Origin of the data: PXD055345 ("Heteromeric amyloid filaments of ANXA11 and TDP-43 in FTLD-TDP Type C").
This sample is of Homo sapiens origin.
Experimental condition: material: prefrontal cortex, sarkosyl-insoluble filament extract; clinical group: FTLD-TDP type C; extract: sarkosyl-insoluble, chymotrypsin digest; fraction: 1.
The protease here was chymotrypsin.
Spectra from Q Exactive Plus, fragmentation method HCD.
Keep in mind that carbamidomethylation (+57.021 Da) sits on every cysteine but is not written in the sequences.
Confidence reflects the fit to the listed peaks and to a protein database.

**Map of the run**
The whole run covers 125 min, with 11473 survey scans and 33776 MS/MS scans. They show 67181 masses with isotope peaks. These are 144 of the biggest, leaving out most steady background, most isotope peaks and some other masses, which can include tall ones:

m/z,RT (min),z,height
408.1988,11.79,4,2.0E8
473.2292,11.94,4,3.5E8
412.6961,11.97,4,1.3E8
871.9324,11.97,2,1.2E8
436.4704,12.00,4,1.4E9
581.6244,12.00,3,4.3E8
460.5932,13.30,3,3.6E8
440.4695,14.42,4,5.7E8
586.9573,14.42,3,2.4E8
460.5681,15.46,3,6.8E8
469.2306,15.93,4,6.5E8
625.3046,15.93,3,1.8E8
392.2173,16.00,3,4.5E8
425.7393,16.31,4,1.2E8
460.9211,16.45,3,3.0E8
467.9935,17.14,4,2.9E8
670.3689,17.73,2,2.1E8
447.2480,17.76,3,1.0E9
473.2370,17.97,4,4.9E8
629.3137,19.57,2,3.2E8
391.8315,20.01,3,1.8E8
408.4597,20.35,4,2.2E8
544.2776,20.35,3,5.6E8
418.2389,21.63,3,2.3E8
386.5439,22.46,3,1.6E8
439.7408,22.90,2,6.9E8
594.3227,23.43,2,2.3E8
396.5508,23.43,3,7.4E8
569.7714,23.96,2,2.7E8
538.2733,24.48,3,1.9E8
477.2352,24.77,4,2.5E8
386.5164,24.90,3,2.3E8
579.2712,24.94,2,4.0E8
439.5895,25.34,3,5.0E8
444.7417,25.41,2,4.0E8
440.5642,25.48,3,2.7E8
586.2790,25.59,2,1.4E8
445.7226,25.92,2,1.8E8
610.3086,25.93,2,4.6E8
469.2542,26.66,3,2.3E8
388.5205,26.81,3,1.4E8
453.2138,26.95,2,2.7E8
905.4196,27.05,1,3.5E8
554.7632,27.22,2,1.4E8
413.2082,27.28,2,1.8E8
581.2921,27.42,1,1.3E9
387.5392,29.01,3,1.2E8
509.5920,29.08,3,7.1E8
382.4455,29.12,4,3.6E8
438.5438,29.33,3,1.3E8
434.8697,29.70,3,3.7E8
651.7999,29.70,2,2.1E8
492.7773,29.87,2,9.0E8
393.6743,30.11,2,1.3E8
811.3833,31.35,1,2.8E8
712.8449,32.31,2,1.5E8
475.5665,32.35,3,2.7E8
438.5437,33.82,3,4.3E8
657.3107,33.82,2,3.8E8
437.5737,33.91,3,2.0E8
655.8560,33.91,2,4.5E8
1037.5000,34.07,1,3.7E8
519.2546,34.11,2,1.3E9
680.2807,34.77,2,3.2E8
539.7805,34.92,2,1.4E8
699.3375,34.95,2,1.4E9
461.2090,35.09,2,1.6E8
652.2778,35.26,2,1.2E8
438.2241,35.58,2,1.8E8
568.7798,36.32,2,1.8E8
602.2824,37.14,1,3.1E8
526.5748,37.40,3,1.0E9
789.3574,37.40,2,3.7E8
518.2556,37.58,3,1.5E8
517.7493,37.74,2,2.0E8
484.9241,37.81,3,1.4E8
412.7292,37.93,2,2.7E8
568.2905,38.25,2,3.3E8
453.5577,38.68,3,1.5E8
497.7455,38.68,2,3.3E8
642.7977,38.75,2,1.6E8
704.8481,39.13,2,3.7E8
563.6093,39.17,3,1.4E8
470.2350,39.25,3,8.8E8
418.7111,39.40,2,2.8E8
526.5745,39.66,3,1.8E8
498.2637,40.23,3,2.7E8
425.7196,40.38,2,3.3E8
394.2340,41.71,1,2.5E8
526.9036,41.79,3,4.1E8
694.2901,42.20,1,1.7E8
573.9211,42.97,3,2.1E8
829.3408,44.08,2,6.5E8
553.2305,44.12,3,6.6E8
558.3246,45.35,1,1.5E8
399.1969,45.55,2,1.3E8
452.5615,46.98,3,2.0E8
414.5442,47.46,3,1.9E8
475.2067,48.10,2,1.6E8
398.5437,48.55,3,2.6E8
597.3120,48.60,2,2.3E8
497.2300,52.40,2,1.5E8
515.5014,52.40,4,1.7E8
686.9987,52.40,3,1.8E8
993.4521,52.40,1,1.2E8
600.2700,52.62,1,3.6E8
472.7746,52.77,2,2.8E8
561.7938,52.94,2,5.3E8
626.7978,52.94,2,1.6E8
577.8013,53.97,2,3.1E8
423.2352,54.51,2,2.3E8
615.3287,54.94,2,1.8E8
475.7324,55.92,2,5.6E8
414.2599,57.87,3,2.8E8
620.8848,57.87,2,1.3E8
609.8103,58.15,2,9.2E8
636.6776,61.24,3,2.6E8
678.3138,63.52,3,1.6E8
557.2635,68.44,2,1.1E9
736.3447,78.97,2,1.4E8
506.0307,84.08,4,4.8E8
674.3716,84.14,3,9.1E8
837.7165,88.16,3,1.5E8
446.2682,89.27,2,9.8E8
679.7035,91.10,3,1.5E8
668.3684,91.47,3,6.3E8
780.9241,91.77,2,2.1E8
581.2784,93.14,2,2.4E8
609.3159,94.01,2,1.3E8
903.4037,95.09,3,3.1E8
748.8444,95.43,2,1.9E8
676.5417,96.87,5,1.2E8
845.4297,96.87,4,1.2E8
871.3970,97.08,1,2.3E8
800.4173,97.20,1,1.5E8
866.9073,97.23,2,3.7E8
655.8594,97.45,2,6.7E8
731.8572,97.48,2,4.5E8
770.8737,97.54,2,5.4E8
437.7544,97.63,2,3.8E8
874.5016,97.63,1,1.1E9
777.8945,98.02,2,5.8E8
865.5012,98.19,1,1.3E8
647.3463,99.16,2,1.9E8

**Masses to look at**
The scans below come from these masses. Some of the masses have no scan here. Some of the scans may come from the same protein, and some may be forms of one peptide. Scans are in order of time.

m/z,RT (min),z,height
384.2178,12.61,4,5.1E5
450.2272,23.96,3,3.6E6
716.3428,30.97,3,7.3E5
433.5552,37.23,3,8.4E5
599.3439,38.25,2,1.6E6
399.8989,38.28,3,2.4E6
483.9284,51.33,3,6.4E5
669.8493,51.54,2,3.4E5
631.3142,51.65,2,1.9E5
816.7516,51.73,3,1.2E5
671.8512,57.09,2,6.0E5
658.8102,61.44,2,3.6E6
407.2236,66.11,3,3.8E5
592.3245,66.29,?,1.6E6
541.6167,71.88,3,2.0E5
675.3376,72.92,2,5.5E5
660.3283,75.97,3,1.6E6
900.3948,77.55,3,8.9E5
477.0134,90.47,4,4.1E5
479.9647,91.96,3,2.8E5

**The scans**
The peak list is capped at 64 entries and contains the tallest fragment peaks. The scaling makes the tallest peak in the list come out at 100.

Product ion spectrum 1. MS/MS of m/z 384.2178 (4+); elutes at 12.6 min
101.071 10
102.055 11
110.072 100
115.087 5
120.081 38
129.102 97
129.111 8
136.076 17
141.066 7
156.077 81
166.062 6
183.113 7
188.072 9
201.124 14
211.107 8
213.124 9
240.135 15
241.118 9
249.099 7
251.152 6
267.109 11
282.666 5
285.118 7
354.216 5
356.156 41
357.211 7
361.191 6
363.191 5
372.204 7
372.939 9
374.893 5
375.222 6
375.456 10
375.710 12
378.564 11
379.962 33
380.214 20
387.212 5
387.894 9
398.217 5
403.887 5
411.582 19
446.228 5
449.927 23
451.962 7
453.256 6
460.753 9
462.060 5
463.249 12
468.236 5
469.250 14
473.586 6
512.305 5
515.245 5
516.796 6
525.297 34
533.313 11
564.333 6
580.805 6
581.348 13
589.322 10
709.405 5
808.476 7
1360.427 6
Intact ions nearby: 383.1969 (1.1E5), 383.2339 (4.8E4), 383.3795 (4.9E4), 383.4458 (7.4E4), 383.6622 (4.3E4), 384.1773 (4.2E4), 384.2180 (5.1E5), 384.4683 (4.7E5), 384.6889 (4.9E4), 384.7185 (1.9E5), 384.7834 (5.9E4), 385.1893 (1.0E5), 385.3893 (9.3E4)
Sequence: KEVQPRAQKIAEH
Estimated confidence: 0.99
Marked peaks: 101.071 (immonium Q); 102.055 (immonium E); 110.072 (immonium H); 129.111 (immonium R); 156.077 (y1); 240.135 (b2-H2O); 241.118 (b2-NH3); 267.109 (y2-H2O); 285.118 (y2); 356.156 (y3); 357.211 (b3); 379.962 (prec-NH3 4+); 380.214 (prec-NH3 4+ M+1); 453.256 (internal QPRA); 460.753 (b8-NH3 2+); 469.250 (y12 3+); 525.297 (y9 2+); 533.313 (b9 2+); 580.805 (y10-NH3 2+); 581.348 (b10-NH3 2+); 589.322 (y10 2+)

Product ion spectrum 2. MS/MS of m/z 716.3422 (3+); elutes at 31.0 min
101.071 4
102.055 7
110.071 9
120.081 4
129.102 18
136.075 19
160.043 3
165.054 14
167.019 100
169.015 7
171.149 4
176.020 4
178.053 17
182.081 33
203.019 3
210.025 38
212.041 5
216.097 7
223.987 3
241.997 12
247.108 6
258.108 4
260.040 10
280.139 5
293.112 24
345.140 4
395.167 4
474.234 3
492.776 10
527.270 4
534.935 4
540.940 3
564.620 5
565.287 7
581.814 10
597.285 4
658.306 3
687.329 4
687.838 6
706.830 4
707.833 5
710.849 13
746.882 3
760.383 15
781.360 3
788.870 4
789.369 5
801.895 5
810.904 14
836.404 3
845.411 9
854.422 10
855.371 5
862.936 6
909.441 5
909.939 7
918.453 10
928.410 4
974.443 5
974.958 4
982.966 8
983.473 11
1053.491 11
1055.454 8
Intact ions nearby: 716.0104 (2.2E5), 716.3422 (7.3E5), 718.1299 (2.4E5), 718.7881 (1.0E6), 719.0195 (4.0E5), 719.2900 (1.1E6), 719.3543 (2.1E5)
Sequence: AAHDKEEAANRVQVTSQEY with an M+1 precursor
Estimated confidence: 0.99
Marked peaks: 101.071 (immonium Q); 102.055 (immonium E); 110.071 (immonium H); 136.075 (immonium Y); 182.081 (y1); 280.139 (b3); 293.112 (y2-H2O); 345.140 (internal SQE); 395.167 (b4); 597.285 (b11 2+); 710.849 (b13 2+); 760.383 (b14 2+); 801.895 (b15-H2O 2+); 810.904 (b15 2+); 845.411 (b16-H2O 2+); 854.422 (b16 2+); 909.441 (b17-H2O 2+); 909.939 (b17-NH3 2+); 918.453 (b17 2+); 982.966 (b18 2+); 983.473 (b18 2+ M+1)

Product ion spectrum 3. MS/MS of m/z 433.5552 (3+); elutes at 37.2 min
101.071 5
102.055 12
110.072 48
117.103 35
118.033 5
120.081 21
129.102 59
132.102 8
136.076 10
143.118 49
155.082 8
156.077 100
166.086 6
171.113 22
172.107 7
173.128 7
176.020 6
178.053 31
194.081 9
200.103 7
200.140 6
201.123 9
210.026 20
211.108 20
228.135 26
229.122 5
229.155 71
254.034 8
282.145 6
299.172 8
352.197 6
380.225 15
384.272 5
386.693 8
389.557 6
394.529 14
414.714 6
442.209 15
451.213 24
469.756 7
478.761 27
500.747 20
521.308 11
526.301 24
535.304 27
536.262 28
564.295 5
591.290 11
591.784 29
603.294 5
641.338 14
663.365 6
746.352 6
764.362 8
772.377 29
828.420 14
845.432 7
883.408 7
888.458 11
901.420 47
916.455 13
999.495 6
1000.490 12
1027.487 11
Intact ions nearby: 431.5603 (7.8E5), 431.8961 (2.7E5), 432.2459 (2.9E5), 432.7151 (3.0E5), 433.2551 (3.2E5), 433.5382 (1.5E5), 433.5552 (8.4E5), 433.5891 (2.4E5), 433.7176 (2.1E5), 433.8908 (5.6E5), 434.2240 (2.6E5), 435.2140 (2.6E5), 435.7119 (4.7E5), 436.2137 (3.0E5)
Sequence: VQAVEMDRTLH
Estimated confidence: 0.99
Marked peaks: 101.071 (immonium Q); 102.055 (immonium E); 110.072 (immonium H); 143.118 (internal AV-CO); 156.077 (y1); 171.113 (internal AV); 172.107 (internal QA-CO); 200.103 (internal QA); 200.140 (a2); 211.108 (b2-NH3); 228.135 (b2); 282.145 (b3-NH3); 299.172 (b3); 352.197 (y3-H2O); 380.225 (b4-H2O); 386.693 (y6 2+); 442.209 (y7-H2O 2+); 451.213 (y7 2+); 500.747 (y8 2+); 536.262 (y9 2+); 591.290 (y10-H2O 2+); 591.784 (y10-NH3 2+); 641.338 (y5); 772.377 (y6); 883.408 (y7-H2O); 901.420 (y7); 1000.490 (y8)

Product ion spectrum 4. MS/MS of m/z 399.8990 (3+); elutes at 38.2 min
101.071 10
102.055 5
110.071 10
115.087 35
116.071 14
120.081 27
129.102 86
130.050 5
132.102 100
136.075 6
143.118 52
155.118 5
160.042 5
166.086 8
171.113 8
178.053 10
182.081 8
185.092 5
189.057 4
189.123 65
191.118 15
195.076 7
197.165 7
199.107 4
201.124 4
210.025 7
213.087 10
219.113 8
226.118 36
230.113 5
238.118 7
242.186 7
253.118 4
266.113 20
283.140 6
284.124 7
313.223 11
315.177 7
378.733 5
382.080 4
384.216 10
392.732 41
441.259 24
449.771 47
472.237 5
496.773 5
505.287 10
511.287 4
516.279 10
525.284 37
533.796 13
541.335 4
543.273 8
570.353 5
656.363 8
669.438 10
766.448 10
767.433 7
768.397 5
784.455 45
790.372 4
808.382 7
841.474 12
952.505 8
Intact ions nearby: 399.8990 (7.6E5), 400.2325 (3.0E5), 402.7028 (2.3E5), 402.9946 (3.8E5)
Sequence: KLAKEVDPQGL
Estimated confidence: 0.99
Marked peaks: 101.071 (immonium Q); 102.055 (immonium E); 132.102 (y1); 171.113 (y2-H2O); 185.092 (internal DP-CO); 189.123 (y2); 213.087 (internal DP); 226.118 (internal PQ); 242.186 (b2); 283.140 (internal PQG); 313.223 (b3); 384.216 (b7-NH3 2+); 392.732 (b7 2+); 441.259 (b8 2+); 472.237 (internal KEVD); 496.773 (b9-NH3 2+); 505.287 (b9 2+); 525.284 (b10-NH3 2+); 533.796 (b10 2+); 766.448 (b7-H2O); 767.433 (b7-NH3); 784.455 (b7)

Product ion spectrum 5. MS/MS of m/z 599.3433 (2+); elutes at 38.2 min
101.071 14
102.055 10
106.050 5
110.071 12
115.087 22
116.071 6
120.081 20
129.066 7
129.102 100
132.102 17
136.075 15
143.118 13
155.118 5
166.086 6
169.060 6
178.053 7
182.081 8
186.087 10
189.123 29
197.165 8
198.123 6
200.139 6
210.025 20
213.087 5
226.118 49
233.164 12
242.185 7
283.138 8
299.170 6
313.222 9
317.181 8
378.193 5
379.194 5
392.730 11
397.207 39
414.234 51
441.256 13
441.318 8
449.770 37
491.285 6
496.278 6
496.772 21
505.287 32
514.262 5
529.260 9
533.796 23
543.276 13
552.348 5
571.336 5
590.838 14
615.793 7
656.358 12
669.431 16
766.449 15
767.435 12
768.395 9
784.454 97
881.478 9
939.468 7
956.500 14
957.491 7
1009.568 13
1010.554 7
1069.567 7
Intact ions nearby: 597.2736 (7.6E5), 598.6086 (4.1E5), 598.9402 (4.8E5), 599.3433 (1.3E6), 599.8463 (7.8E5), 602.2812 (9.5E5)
Same neutral mass as scan 4, in a different charge state and at about the same time. The peaks in common include that scan's b3, b7, b7 2+, b8 2+, b9 2+, b10 2+, y1 and y2.
Sequence: KLAKEVDPQGL
Estimated confidence: 0.99
Marked peaks: 101.071 (immonium Q); 102.055 (immonium E); 132.102 (y1); 186.087 (internal QG); 189.123 (y2); 198.123 (internal PQ-CO); 200.139 (internal AK); 213.087 (internal DP); 226.118 (internal PQ); 242.185 (b2); 283.138 (internal PQG); 299.170 (y3-H2O); 313.222 (b3); 317.181 (y3); 392.730 (b7 2+); 397.207 (y4-NH3); 414.234 (y4); 441.256 (b8 2+); 441.318 (b4); 496.278 (b9-H2O 2+); 496.772 (b9-NH3 2+); 505.287 (b9 2+); 529.260 (y5); 533.796 (b10 2+); 552.348 (b5-H2O); 669.431 (b6); 766.449 (b7-H2O); 784.454 (b7); 939.468 (y9-NH3); 956.500 (y9); 1009.568 (b9)

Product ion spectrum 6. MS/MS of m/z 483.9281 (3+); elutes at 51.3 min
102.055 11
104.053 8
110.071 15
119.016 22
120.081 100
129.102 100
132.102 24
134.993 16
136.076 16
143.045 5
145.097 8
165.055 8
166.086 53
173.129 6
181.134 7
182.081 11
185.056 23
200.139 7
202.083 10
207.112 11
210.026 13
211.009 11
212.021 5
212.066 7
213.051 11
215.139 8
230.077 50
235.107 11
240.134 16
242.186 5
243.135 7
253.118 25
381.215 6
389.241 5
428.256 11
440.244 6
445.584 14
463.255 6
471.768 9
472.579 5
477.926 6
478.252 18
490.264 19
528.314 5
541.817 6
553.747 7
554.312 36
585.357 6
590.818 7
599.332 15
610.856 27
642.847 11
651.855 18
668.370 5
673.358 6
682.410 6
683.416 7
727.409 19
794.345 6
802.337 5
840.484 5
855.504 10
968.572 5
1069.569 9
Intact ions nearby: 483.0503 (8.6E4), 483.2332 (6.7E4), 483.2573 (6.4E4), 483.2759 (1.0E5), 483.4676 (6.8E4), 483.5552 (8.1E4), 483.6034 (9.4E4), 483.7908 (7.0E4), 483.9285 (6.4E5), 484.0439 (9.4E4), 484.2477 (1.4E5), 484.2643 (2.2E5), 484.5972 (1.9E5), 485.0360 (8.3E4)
Sequence: DNLKVRDVEKSF
Estimated confidence: 0.99
Marked peaks: 102.055 (immonium E); 120.081 (immonium F); 166.086 (y1); 202.083 (a2); 212.066 (b2-H2O); 213.051 (b2-NH3); 230.077 (b2); 235.107 (y2-H2O); 242.186 (internal LK); 253.118 (y2); 381.215 (y3); 445.584 (y11 3+); 477.926 (prec-H2O 3+); 478.252 (prec-NH3 3+); 490.264 (y8 2+); 554.312 (y9 2+); 590.818 (b10-NH3 2+); 599.332 (b10 2+); 610.856 (y10 2+); 642.847 (b11 2+); 1069.569 (b9)

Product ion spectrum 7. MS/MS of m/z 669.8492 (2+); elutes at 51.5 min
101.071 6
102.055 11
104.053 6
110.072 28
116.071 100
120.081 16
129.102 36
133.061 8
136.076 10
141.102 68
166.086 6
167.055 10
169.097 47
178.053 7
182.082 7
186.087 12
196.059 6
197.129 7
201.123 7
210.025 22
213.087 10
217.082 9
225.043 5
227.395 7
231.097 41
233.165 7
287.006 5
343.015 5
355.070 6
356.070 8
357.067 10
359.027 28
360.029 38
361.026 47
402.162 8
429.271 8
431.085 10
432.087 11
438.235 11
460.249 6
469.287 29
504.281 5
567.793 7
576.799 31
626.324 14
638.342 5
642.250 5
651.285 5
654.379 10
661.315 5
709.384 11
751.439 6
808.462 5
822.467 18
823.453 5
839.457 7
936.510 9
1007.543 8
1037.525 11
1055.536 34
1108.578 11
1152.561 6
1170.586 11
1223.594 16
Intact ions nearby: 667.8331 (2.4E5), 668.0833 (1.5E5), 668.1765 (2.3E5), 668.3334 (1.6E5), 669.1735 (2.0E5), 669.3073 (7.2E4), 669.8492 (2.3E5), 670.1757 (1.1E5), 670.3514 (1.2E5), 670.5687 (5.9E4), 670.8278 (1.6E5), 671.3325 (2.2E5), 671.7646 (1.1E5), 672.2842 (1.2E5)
Sequence: APPDKSIINATDP
Estimated confidence: 0.99
Marked peaks: 116.071 (y1); 141.102 (a2); 169.097 (b2); 186.087 (internal NA); 201.123 (internal SI); 213.087 (y2-H2O); 217.082 (internal TD); 231.097 (y2); 402.162 (internal NATD); 438.235 (internal PPDK); 460.249 (b9-NH3 2+); 504.281 (b10 2+); 576.799 (y11-H2O 2+); 654.379 (internal PDKSII); 709.384 (b7); 822.467 (b8); 936.510 (b9); 1007.543 (b10); 1055.536 (y10-H2O); 1108.578 (b11); 1152.561 (y11-H2O); 1170.586 (y11)

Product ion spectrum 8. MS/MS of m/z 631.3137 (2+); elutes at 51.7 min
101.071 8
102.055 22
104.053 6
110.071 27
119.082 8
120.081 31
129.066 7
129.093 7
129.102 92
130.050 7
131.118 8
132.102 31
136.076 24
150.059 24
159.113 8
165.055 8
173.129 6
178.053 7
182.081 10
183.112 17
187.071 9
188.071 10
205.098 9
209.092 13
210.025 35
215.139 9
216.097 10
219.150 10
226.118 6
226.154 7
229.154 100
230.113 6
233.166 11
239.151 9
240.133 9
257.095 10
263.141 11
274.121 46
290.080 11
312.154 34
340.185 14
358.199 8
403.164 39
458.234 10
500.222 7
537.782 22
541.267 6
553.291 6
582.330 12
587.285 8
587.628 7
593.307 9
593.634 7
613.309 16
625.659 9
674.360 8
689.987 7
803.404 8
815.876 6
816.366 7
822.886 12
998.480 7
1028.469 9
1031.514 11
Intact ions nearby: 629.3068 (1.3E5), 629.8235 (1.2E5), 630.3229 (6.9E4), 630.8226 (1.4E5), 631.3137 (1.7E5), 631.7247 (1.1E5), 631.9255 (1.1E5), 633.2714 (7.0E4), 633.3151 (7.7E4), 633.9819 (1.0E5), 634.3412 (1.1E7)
Sequence: no reliable match

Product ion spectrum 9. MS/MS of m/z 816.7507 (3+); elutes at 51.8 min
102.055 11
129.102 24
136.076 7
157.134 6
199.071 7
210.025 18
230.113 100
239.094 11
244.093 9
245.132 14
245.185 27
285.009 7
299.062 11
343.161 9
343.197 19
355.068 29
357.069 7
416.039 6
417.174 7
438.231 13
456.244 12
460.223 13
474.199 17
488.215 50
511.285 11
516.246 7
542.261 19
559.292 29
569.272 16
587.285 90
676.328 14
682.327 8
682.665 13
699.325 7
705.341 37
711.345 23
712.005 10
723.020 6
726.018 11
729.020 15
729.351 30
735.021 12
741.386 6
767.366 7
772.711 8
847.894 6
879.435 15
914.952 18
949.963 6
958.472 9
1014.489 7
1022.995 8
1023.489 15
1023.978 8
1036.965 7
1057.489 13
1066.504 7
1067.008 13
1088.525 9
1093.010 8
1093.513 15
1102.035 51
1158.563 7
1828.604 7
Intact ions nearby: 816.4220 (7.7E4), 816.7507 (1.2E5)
Sequence: KAGQENISVSKRDTAGDASESALL with an M+1 precursor
Estimated confidence: 0.90
Marked peaks: 102.055 (immonium E); 230.113 (internal TAG); 244.093 (internal AGD); 245.185 (y2); 741.386 (b7); 879.435 (b17 2+); 914.952 (b18 2+); 949.963 (b19-NH3 2+); 958.472 (b19 2+); 1014.489 (b20-NH3 2+); 1022.995 (b20 2+); 1023.489 (y20-NH3 2+); 1057.489 (b21-H2O 2+); 1066.504 (b21 2+); 1067.008 (b21 2+ M+1); 1093.010 (b22-H2O 2+); 1093.513 (b22-NH3 2+); 1102.035 (b22 2+); 1158.563 (b23 2+)

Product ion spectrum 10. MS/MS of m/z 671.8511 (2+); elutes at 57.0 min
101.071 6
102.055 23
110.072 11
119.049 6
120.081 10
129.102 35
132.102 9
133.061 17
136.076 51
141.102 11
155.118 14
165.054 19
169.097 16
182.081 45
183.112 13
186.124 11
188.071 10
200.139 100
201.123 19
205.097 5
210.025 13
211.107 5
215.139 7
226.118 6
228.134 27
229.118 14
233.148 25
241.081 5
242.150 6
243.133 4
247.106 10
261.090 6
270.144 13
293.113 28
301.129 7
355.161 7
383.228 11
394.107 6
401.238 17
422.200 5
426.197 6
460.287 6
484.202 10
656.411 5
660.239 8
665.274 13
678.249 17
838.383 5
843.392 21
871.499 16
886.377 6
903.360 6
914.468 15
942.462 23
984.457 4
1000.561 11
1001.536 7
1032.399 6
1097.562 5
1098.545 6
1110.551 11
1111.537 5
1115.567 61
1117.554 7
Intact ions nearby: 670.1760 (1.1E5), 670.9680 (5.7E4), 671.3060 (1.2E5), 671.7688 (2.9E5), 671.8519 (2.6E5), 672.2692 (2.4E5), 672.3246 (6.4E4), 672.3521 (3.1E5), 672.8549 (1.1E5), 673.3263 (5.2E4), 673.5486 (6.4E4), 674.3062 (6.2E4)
Sequence: NIDESQRVPATL
Estimated confidence: 0.99
Marked peaks: 101.071 (immonium Q); 102.055 (immonium E); 132.102 (y1); 200.139 (a2); 211.107 (b2-NH3); 215.139 (y2-H2O); 228.134 (b2); 233.148 (y2); 270.144 (internal PAT); 383.228 (y4-H2O); 401.238 (y4); 422.200 (b7 2+); 656.411 (y6); 843.392 (b7); 871.499 (y8); 914.468 (a8); 942.462 (b8); 1097.562 (y10-H2O); 1098.545 (y10-NH3); 1110.551 (b10); 1115.567 (y10)

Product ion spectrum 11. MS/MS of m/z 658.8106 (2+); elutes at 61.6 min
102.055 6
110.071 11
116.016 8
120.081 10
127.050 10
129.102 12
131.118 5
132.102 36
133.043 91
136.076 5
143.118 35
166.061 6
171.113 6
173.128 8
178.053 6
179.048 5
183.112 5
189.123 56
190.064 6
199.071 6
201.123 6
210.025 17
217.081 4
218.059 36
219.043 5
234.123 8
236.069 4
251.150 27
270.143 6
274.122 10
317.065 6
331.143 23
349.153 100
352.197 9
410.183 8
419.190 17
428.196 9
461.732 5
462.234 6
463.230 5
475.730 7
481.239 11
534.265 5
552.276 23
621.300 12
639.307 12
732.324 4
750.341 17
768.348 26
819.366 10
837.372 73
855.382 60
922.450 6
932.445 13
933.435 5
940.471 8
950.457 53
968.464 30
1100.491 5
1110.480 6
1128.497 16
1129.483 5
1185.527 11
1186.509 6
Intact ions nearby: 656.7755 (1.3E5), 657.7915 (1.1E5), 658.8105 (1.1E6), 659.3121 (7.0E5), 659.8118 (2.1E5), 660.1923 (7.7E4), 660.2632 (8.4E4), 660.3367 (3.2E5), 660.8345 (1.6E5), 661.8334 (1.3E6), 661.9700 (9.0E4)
Sequence: IHTEASESLCGL
Estimated confidence: 0.99
Marked peaks: 102.055 (immonium E); 110.071 (immonium H); 132.102 (y1); 133.043 (immonium C(cam)); 171.113 (y2-H2O); 173.128 (internal SL-CO); 183.112 (internal SL-H2O); 189.123 (y2); 190.064 (internal CG-CO); 199.071 (internal SE-H2O); 201.123 (internal SL); 217.081 (internal SE); 218.059 (internal CG); 251.150 (b2); 274.122 (internal LC); 331.143 (y3-H2O); 349.153 (y3); 352.197 (b3); 419.190 (b8-H2O 2+); 428.196 (b8 2+); 462.234 (y4); 463.230 (b4-H2O); 475.730 (b9-H2O 2+); 481.239 (b4); 534.265 (b5-H2O); 552.276 (b5); 621.300 (b6-H2O); 639.307 (b6); 750.341 (b7-H2O); 768.348 (b7); 837.372 (b8-H2O); 855.382 (b8); 940.471 (a9); 950.457 (b9-H2O); 968.464 (b9); 1110.480 (b10-H2O); 1128.497 (b10); 1185.527 (b11)

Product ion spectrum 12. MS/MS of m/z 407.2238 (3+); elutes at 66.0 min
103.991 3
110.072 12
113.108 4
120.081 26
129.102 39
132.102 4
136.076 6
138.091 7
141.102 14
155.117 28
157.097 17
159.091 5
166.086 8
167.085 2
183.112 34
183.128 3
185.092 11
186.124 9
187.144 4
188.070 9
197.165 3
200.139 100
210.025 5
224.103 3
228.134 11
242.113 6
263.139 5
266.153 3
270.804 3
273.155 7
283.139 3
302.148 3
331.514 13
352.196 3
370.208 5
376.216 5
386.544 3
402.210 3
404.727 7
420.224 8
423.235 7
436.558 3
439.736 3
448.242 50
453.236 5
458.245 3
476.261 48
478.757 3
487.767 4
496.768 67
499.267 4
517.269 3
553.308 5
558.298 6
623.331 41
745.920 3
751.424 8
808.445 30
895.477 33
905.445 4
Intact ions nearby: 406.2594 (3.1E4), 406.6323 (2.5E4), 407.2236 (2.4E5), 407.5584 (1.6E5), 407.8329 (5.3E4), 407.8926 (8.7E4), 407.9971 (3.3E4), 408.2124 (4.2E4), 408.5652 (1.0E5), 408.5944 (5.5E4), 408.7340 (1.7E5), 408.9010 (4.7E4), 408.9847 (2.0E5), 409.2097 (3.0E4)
Sequence: NLPSGKFPRGF
Estimated confidence: 0.99
Marked peaks: 120.081 (immonium F); 157.097 (internal PS-CO); 166.086 (y1); 185.092 (internal PS); 186.124 (internal GK); 200.139 (a2); 224.103 (internal PSG-H2O); 228.134 (b2); 242.113 (internal PSG); 273.155 (internal SGK); 331.514 (y9 3+); 370.208 (internal PSGK); 376.216 (y6 2+); 404.727 (y7 2+); 420.224 (internal SGKF); 448.242 (y8 2+); 476.261 (y4); 487.767 (y9-H2O 2+); 496.768 (y9 2+); 553.308 (y10 2+); 623.331 (y5); 751.424 (y6); 808.445 (y7); 895.477 (y8)

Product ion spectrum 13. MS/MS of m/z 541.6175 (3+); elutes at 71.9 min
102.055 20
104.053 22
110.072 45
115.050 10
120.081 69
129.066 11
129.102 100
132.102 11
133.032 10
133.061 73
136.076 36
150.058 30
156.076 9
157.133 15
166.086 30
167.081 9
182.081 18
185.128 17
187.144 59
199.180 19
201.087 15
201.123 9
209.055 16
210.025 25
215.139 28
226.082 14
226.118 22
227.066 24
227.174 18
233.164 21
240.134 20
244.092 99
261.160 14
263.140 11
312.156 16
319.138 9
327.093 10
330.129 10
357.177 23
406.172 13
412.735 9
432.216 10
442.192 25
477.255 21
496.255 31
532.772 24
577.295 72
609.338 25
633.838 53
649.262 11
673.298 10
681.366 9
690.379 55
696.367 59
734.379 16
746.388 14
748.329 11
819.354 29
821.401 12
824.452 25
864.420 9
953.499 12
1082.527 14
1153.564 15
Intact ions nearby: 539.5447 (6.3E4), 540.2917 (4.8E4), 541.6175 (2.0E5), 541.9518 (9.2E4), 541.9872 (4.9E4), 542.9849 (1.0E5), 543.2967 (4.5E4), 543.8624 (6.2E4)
Sequence: DQLLAEEKSISARY
Estimated confidence: 0.99
Marked peaks: 102.055 (immonium E); 136.076 (immonium Y); 182.081 (y1); 226.082 (b2-H2O); 227.066 (b2-NH3); 244.092 (b2); 330.129 (internal AEE); 357.177 (b3); 412.735 (y7 2+); 477.255 (y8 2+); 496.255 (y4); 532.772 (y9-H2O 2+); 577.295 (y10 2+); 609.338 (y5); 633.838 (y11 2+); 681.366 (y12-H2O 2+); 690.379 (y12 2+); 696.367 (y6); 824.452 (y7); 953.499 (y8)

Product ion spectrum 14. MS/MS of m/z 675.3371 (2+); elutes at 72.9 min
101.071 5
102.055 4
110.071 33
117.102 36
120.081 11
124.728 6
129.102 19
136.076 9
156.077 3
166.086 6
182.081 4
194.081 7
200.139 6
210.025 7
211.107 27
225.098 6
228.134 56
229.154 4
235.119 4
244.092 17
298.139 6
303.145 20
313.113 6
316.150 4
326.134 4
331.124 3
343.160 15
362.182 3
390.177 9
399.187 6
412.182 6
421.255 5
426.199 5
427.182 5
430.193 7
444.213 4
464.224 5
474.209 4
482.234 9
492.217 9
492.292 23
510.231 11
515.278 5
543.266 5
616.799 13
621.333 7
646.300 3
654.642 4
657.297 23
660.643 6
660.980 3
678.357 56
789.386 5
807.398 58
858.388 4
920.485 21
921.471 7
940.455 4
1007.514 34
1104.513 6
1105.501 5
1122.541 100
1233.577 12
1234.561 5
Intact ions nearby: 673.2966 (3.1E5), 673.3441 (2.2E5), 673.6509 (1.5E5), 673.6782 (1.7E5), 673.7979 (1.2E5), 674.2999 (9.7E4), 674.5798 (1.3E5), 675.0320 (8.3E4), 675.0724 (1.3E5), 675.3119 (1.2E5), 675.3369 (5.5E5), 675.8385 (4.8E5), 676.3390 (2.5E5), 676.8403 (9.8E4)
Sequence: VQDSLEGEARVF
Estimated confidence: 0.99
Marked peaks: 101.071 (immonium Q); 102.055 (immonium E); 120.081 (immonium F); 166.086 (y1); 200.139 (a2); 211.107 (b2-NH3); 228.134 (b2); 244.092 (internal QD); 298.139 (internal DSL-H2O); 313.113 (internal QDS-H2O); 316.150 (internal DSL); 326.134 (b3-NH3); 331.124 (internal QDS); 343.160 (b3); 412.182 (b4-H2O); 421.255 (y3); 430.193 (b4); 492.292 (y4); 543.266 (b10 2+); 616.799 (y11-H2O 2+); 621.333 (y5); 678.357 (y6); 789.386 (y7-H2O); 807.398 (y7); 858.388 (b8); 920.485 (y8); 1007.514 (y9); 1122.541 (y10); 1233.577 (y11-NH3)

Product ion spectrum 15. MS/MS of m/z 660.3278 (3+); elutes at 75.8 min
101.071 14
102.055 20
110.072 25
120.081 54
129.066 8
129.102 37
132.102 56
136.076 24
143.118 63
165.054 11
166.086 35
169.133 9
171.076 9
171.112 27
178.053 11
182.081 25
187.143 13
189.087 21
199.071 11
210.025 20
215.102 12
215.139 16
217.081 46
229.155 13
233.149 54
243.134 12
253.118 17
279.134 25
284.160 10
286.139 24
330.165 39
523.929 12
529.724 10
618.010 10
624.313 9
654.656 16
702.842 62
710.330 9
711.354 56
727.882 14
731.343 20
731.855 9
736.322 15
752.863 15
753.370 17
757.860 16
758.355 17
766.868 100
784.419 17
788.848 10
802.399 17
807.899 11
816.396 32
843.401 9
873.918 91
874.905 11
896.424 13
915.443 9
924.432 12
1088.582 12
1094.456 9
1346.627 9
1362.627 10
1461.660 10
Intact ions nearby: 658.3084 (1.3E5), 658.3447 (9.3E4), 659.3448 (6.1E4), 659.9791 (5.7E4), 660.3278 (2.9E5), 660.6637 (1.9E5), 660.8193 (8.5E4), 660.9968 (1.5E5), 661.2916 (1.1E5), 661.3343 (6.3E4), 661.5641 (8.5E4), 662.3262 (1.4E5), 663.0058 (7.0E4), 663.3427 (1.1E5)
Sequence: AVDFEKRIEGSGDQVDTL
Estimated confidence: 0.90
Marked peaks: 101.071 (immonium Q); 102.055 (immonium E); 120.081 (immonium F); 132.102 (y1); 143.118 (a2); 171.112 (b2); 189.087 (internal DT-CO); 199.071 (internal DT-H2O); 215.102 (internal VD); 215.139 (y2-H2O); 217.081 (internal DT); 233.149 (y2); 243.134 (internal IE); 286.139 (b3); 330.165 (y3-H2O); 654.656 (prec-NH3 3+); 702.842 (b13 2+); 757.860 (b14-H2O 2+); 758.355 (b14-NH3 2+); 766.868 (b14 2+); 807.899 (b15-NH3 2+); 816.396 (b15 2+); 873.918 (b16 2+); 896.424 (y16-NH3 2+); 915.443 (b17-H2O 2+); 924.432 (b17 2+); 1088.582 (b9)

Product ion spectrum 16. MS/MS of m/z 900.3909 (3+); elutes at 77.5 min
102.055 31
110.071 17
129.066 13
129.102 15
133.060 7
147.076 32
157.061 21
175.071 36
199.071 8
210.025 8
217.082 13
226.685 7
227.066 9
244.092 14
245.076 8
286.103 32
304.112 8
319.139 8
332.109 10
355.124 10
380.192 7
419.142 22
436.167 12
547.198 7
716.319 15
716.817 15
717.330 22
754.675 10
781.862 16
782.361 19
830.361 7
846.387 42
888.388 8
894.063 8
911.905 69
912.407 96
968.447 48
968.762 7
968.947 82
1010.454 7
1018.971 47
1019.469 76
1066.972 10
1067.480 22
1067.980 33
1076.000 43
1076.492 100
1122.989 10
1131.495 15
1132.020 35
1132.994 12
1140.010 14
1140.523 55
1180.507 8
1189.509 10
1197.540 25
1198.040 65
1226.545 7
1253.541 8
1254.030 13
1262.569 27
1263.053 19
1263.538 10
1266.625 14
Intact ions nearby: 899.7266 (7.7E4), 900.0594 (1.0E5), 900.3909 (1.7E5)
Sequence: SSEDQN[+0.9840]TLMEESAEQAQRRDEML with an M+1 precursor
Estimated confidence: 0.85
Marked peaks: 102.055 (immonium E); 147.076 (a2); 157.061 (b2-H2O); 175.071 (b2); 199.071 (internal SE-H2O); 217.082 (internal SE); 227.066 (internal ED-H2O); 244.092 (internal DQ); 245.076 (internal ED); 286.103 (b3-H2O); 304.112 (b3); 332.109 (internal SED); 419.142 (b4); 547.198 (b5); 717.330 (y12 2+); 781.862 (y13 2+); 782.361 (y13 2+ M+1); 846.387 (y14 2+); 894.063 (prec-H2O 3+); 911.905 (y15 2+); 912.407 (y15 2+ M+1); 968.447 (y16 2+); 968.947 (y16 2+ M+1); 1010.454 (y17-NH3 2+); 1018.971 (y17 2+); 1019.469 (y17 2+ M+1); 1067.480 (y18-H2O 2+); 1067.980 (y18-NH3 2+); 1076.492 (y18 2+); 1131.495 (y19-H2O 2+); 1132.020 (y19-NH3 2+); 1140.523 (y19 2+); 1189.509 (y20-NH3 2+); 1198.040 (y20 2+); 1253.541 (y21-H2O 2+); 1254.030 (y21-NH3 2+); 1262.569 (y21 2+)

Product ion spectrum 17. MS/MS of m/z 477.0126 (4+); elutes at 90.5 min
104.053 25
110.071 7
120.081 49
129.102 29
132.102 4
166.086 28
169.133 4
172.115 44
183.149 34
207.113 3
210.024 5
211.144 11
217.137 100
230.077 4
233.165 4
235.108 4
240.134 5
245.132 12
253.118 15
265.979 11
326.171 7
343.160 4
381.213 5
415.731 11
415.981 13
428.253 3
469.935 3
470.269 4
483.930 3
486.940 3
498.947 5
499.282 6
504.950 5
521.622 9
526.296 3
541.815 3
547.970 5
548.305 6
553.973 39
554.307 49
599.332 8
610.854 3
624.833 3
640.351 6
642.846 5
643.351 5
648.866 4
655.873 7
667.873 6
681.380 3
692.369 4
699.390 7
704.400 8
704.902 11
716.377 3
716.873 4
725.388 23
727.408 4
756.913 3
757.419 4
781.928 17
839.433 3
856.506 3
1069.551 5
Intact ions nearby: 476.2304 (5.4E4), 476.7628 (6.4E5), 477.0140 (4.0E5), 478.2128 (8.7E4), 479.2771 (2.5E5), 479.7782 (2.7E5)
Sequence: MLPLDNLKVRDVEKSF with an M+1 precursor
Estimated confidence: 0.99
Marked peaks: 104.053 (immonium M); 120.081 (immonium F); 166.086 (y1); 183.149 (internal LP-CO); 211.144 (internal LP); 217.137 (a2); 230.077 (internal DN); 235.108 (y2-H2O); 245.132 (b2); 253.118 (y2); 326.171 (internal PLD); 343.160 (internal LDN); 381.213 (y3); 415.731 (y14 4+); 415.981 (y14 4+ M+1); 470.269 (internal VRDV); 483.930 (y12 3+); 521.622 (y13 3+); 553.973 (y14 3+); 554.307 (y9 2+); 610.854 (y10 2+); 667.873 (y11 2+); 716.377 (y12-H2O 2+); 716.873 (y12-NH3 2+); 725.388 (y12 2+); 781.928 (y13 2+)

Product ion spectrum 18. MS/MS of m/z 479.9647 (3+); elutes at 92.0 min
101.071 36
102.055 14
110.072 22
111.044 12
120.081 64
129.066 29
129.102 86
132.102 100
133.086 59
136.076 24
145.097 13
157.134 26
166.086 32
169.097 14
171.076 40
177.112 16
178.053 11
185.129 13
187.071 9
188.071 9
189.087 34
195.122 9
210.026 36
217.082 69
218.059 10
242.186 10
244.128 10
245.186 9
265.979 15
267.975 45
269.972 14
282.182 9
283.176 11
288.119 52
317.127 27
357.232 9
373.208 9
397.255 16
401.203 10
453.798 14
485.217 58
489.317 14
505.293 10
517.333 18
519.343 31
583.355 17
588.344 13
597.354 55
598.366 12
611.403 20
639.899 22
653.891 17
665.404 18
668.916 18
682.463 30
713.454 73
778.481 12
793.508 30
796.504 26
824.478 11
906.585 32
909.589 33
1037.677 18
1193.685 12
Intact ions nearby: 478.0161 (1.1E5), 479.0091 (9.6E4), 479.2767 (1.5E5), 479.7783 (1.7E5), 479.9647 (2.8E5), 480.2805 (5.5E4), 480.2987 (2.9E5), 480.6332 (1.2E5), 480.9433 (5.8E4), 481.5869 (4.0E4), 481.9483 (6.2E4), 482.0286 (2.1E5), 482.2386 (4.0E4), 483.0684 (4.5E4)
Sequence: TDAIKLNPRLAIL
Estimated confidence: 0.99
Marked peaks: 132.102 (y1); 189.087 (a2); 217.082 (b2); 245.186 (y2); 288.119 (b3); 373.208 (a4); 401.203 (b4); 505.293 (b9 2+); 519.343 (y9 2+); 588.344 (b11-H2O 2+); 597.354 (b11 2+); 611.403 (y11 2+); 653.891 (b12 2+); 668.916 (y12 2+); 682.463 (y6); 796.504 (y7); 909.589 (y8); 1037.677 (y9)

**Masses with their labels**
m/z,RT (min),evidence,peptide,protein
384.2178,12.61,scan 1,KEVQPRAQKIAEH,ST13P4 (or a close relative)
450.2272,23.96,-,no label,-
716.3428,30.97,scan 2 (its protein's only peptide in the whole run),AAHDKEEAANRVQVTSQEY with an M+1 precursor,CNTN1 (rests on one peptide)
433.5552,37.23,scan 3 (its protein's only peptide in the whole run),VQAVEMDRTLH,STARD10 (rests on one peptide)
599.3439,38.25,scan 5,KLAKEVDPQGL,DNM3 (or a close relative)
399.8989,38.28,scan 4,KLAKEVDPQGL,DNM3 (or a close relative)
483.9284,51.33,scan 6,DNLKVRDVEKSF,DNM3
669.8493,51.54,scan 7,APPDKSIINATDP,TIMP3
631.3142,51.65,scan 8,no label,-
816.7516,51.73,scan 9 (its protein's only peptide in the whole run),KAGQENISVSKRDTAGDASESALL with an M+1 precursor,ATP1A2 (rests on one peptide)
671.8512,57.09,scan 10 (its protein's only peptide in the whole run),NIDESQRVPATL,ARHGAP1 (rests on one peptide)
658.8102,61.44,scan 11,IHTEASESLCGL,TIMP3
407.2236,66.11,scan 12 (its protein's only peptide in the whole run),NLPSGKFPRGF,ATP1A2 (rests on one peptide)
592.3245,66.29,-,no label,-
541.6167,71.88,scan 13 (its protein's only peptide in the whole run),DQLLAEEKSISARY,MYH10 (rests on one peptide)
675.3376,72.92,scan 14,VQDSLEGEARVF,PREP
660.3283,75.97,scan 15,AVDFEKRIEGSGDQVDTL,DNM3
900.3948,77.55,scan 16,SSEDQN[+0.9840]TLMEESAEQAQRRDEML with an M+1 precursor,DNM3
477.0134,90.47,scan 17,MLPLDNLKVRDVEKSF with an M+1 precursor,DNM3
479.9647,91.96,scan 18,TDAIKLNPRLAIL,ST13P4 (or a close relative)

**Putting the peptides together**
- Scans 1 and 18: 2 peptides of Putative protein FAM10A4 (ST13P4, Q8IZP2). These scans cover residues 134-146 and 218-230 of its 240 residues. Each could also come from a close relative.
- Scans 4, 5, 6, 15, 16 and 17: 5 peptides of Dynamin-3 (DNM3, Q9UQ16). These scans cover residues 188-198, 337-354, 570-585 and 707-729 of its 869 residues. 1 of the peptides could also come from a close relative.
- Scans 7 and 11: 2 peptides of Metalloproteinase inhibitor 3 (TIMP3, P35625). These scans cover residues 82-93 and 199-211 of its 211 residues.
- Scans 9 and 12: 2 peptides of Sodium/potassium-transporting ATPase subunit alpha-2 (ATP1A2, P50993). These scans cover residues 432-455 and 556-566 of its 1020 residues.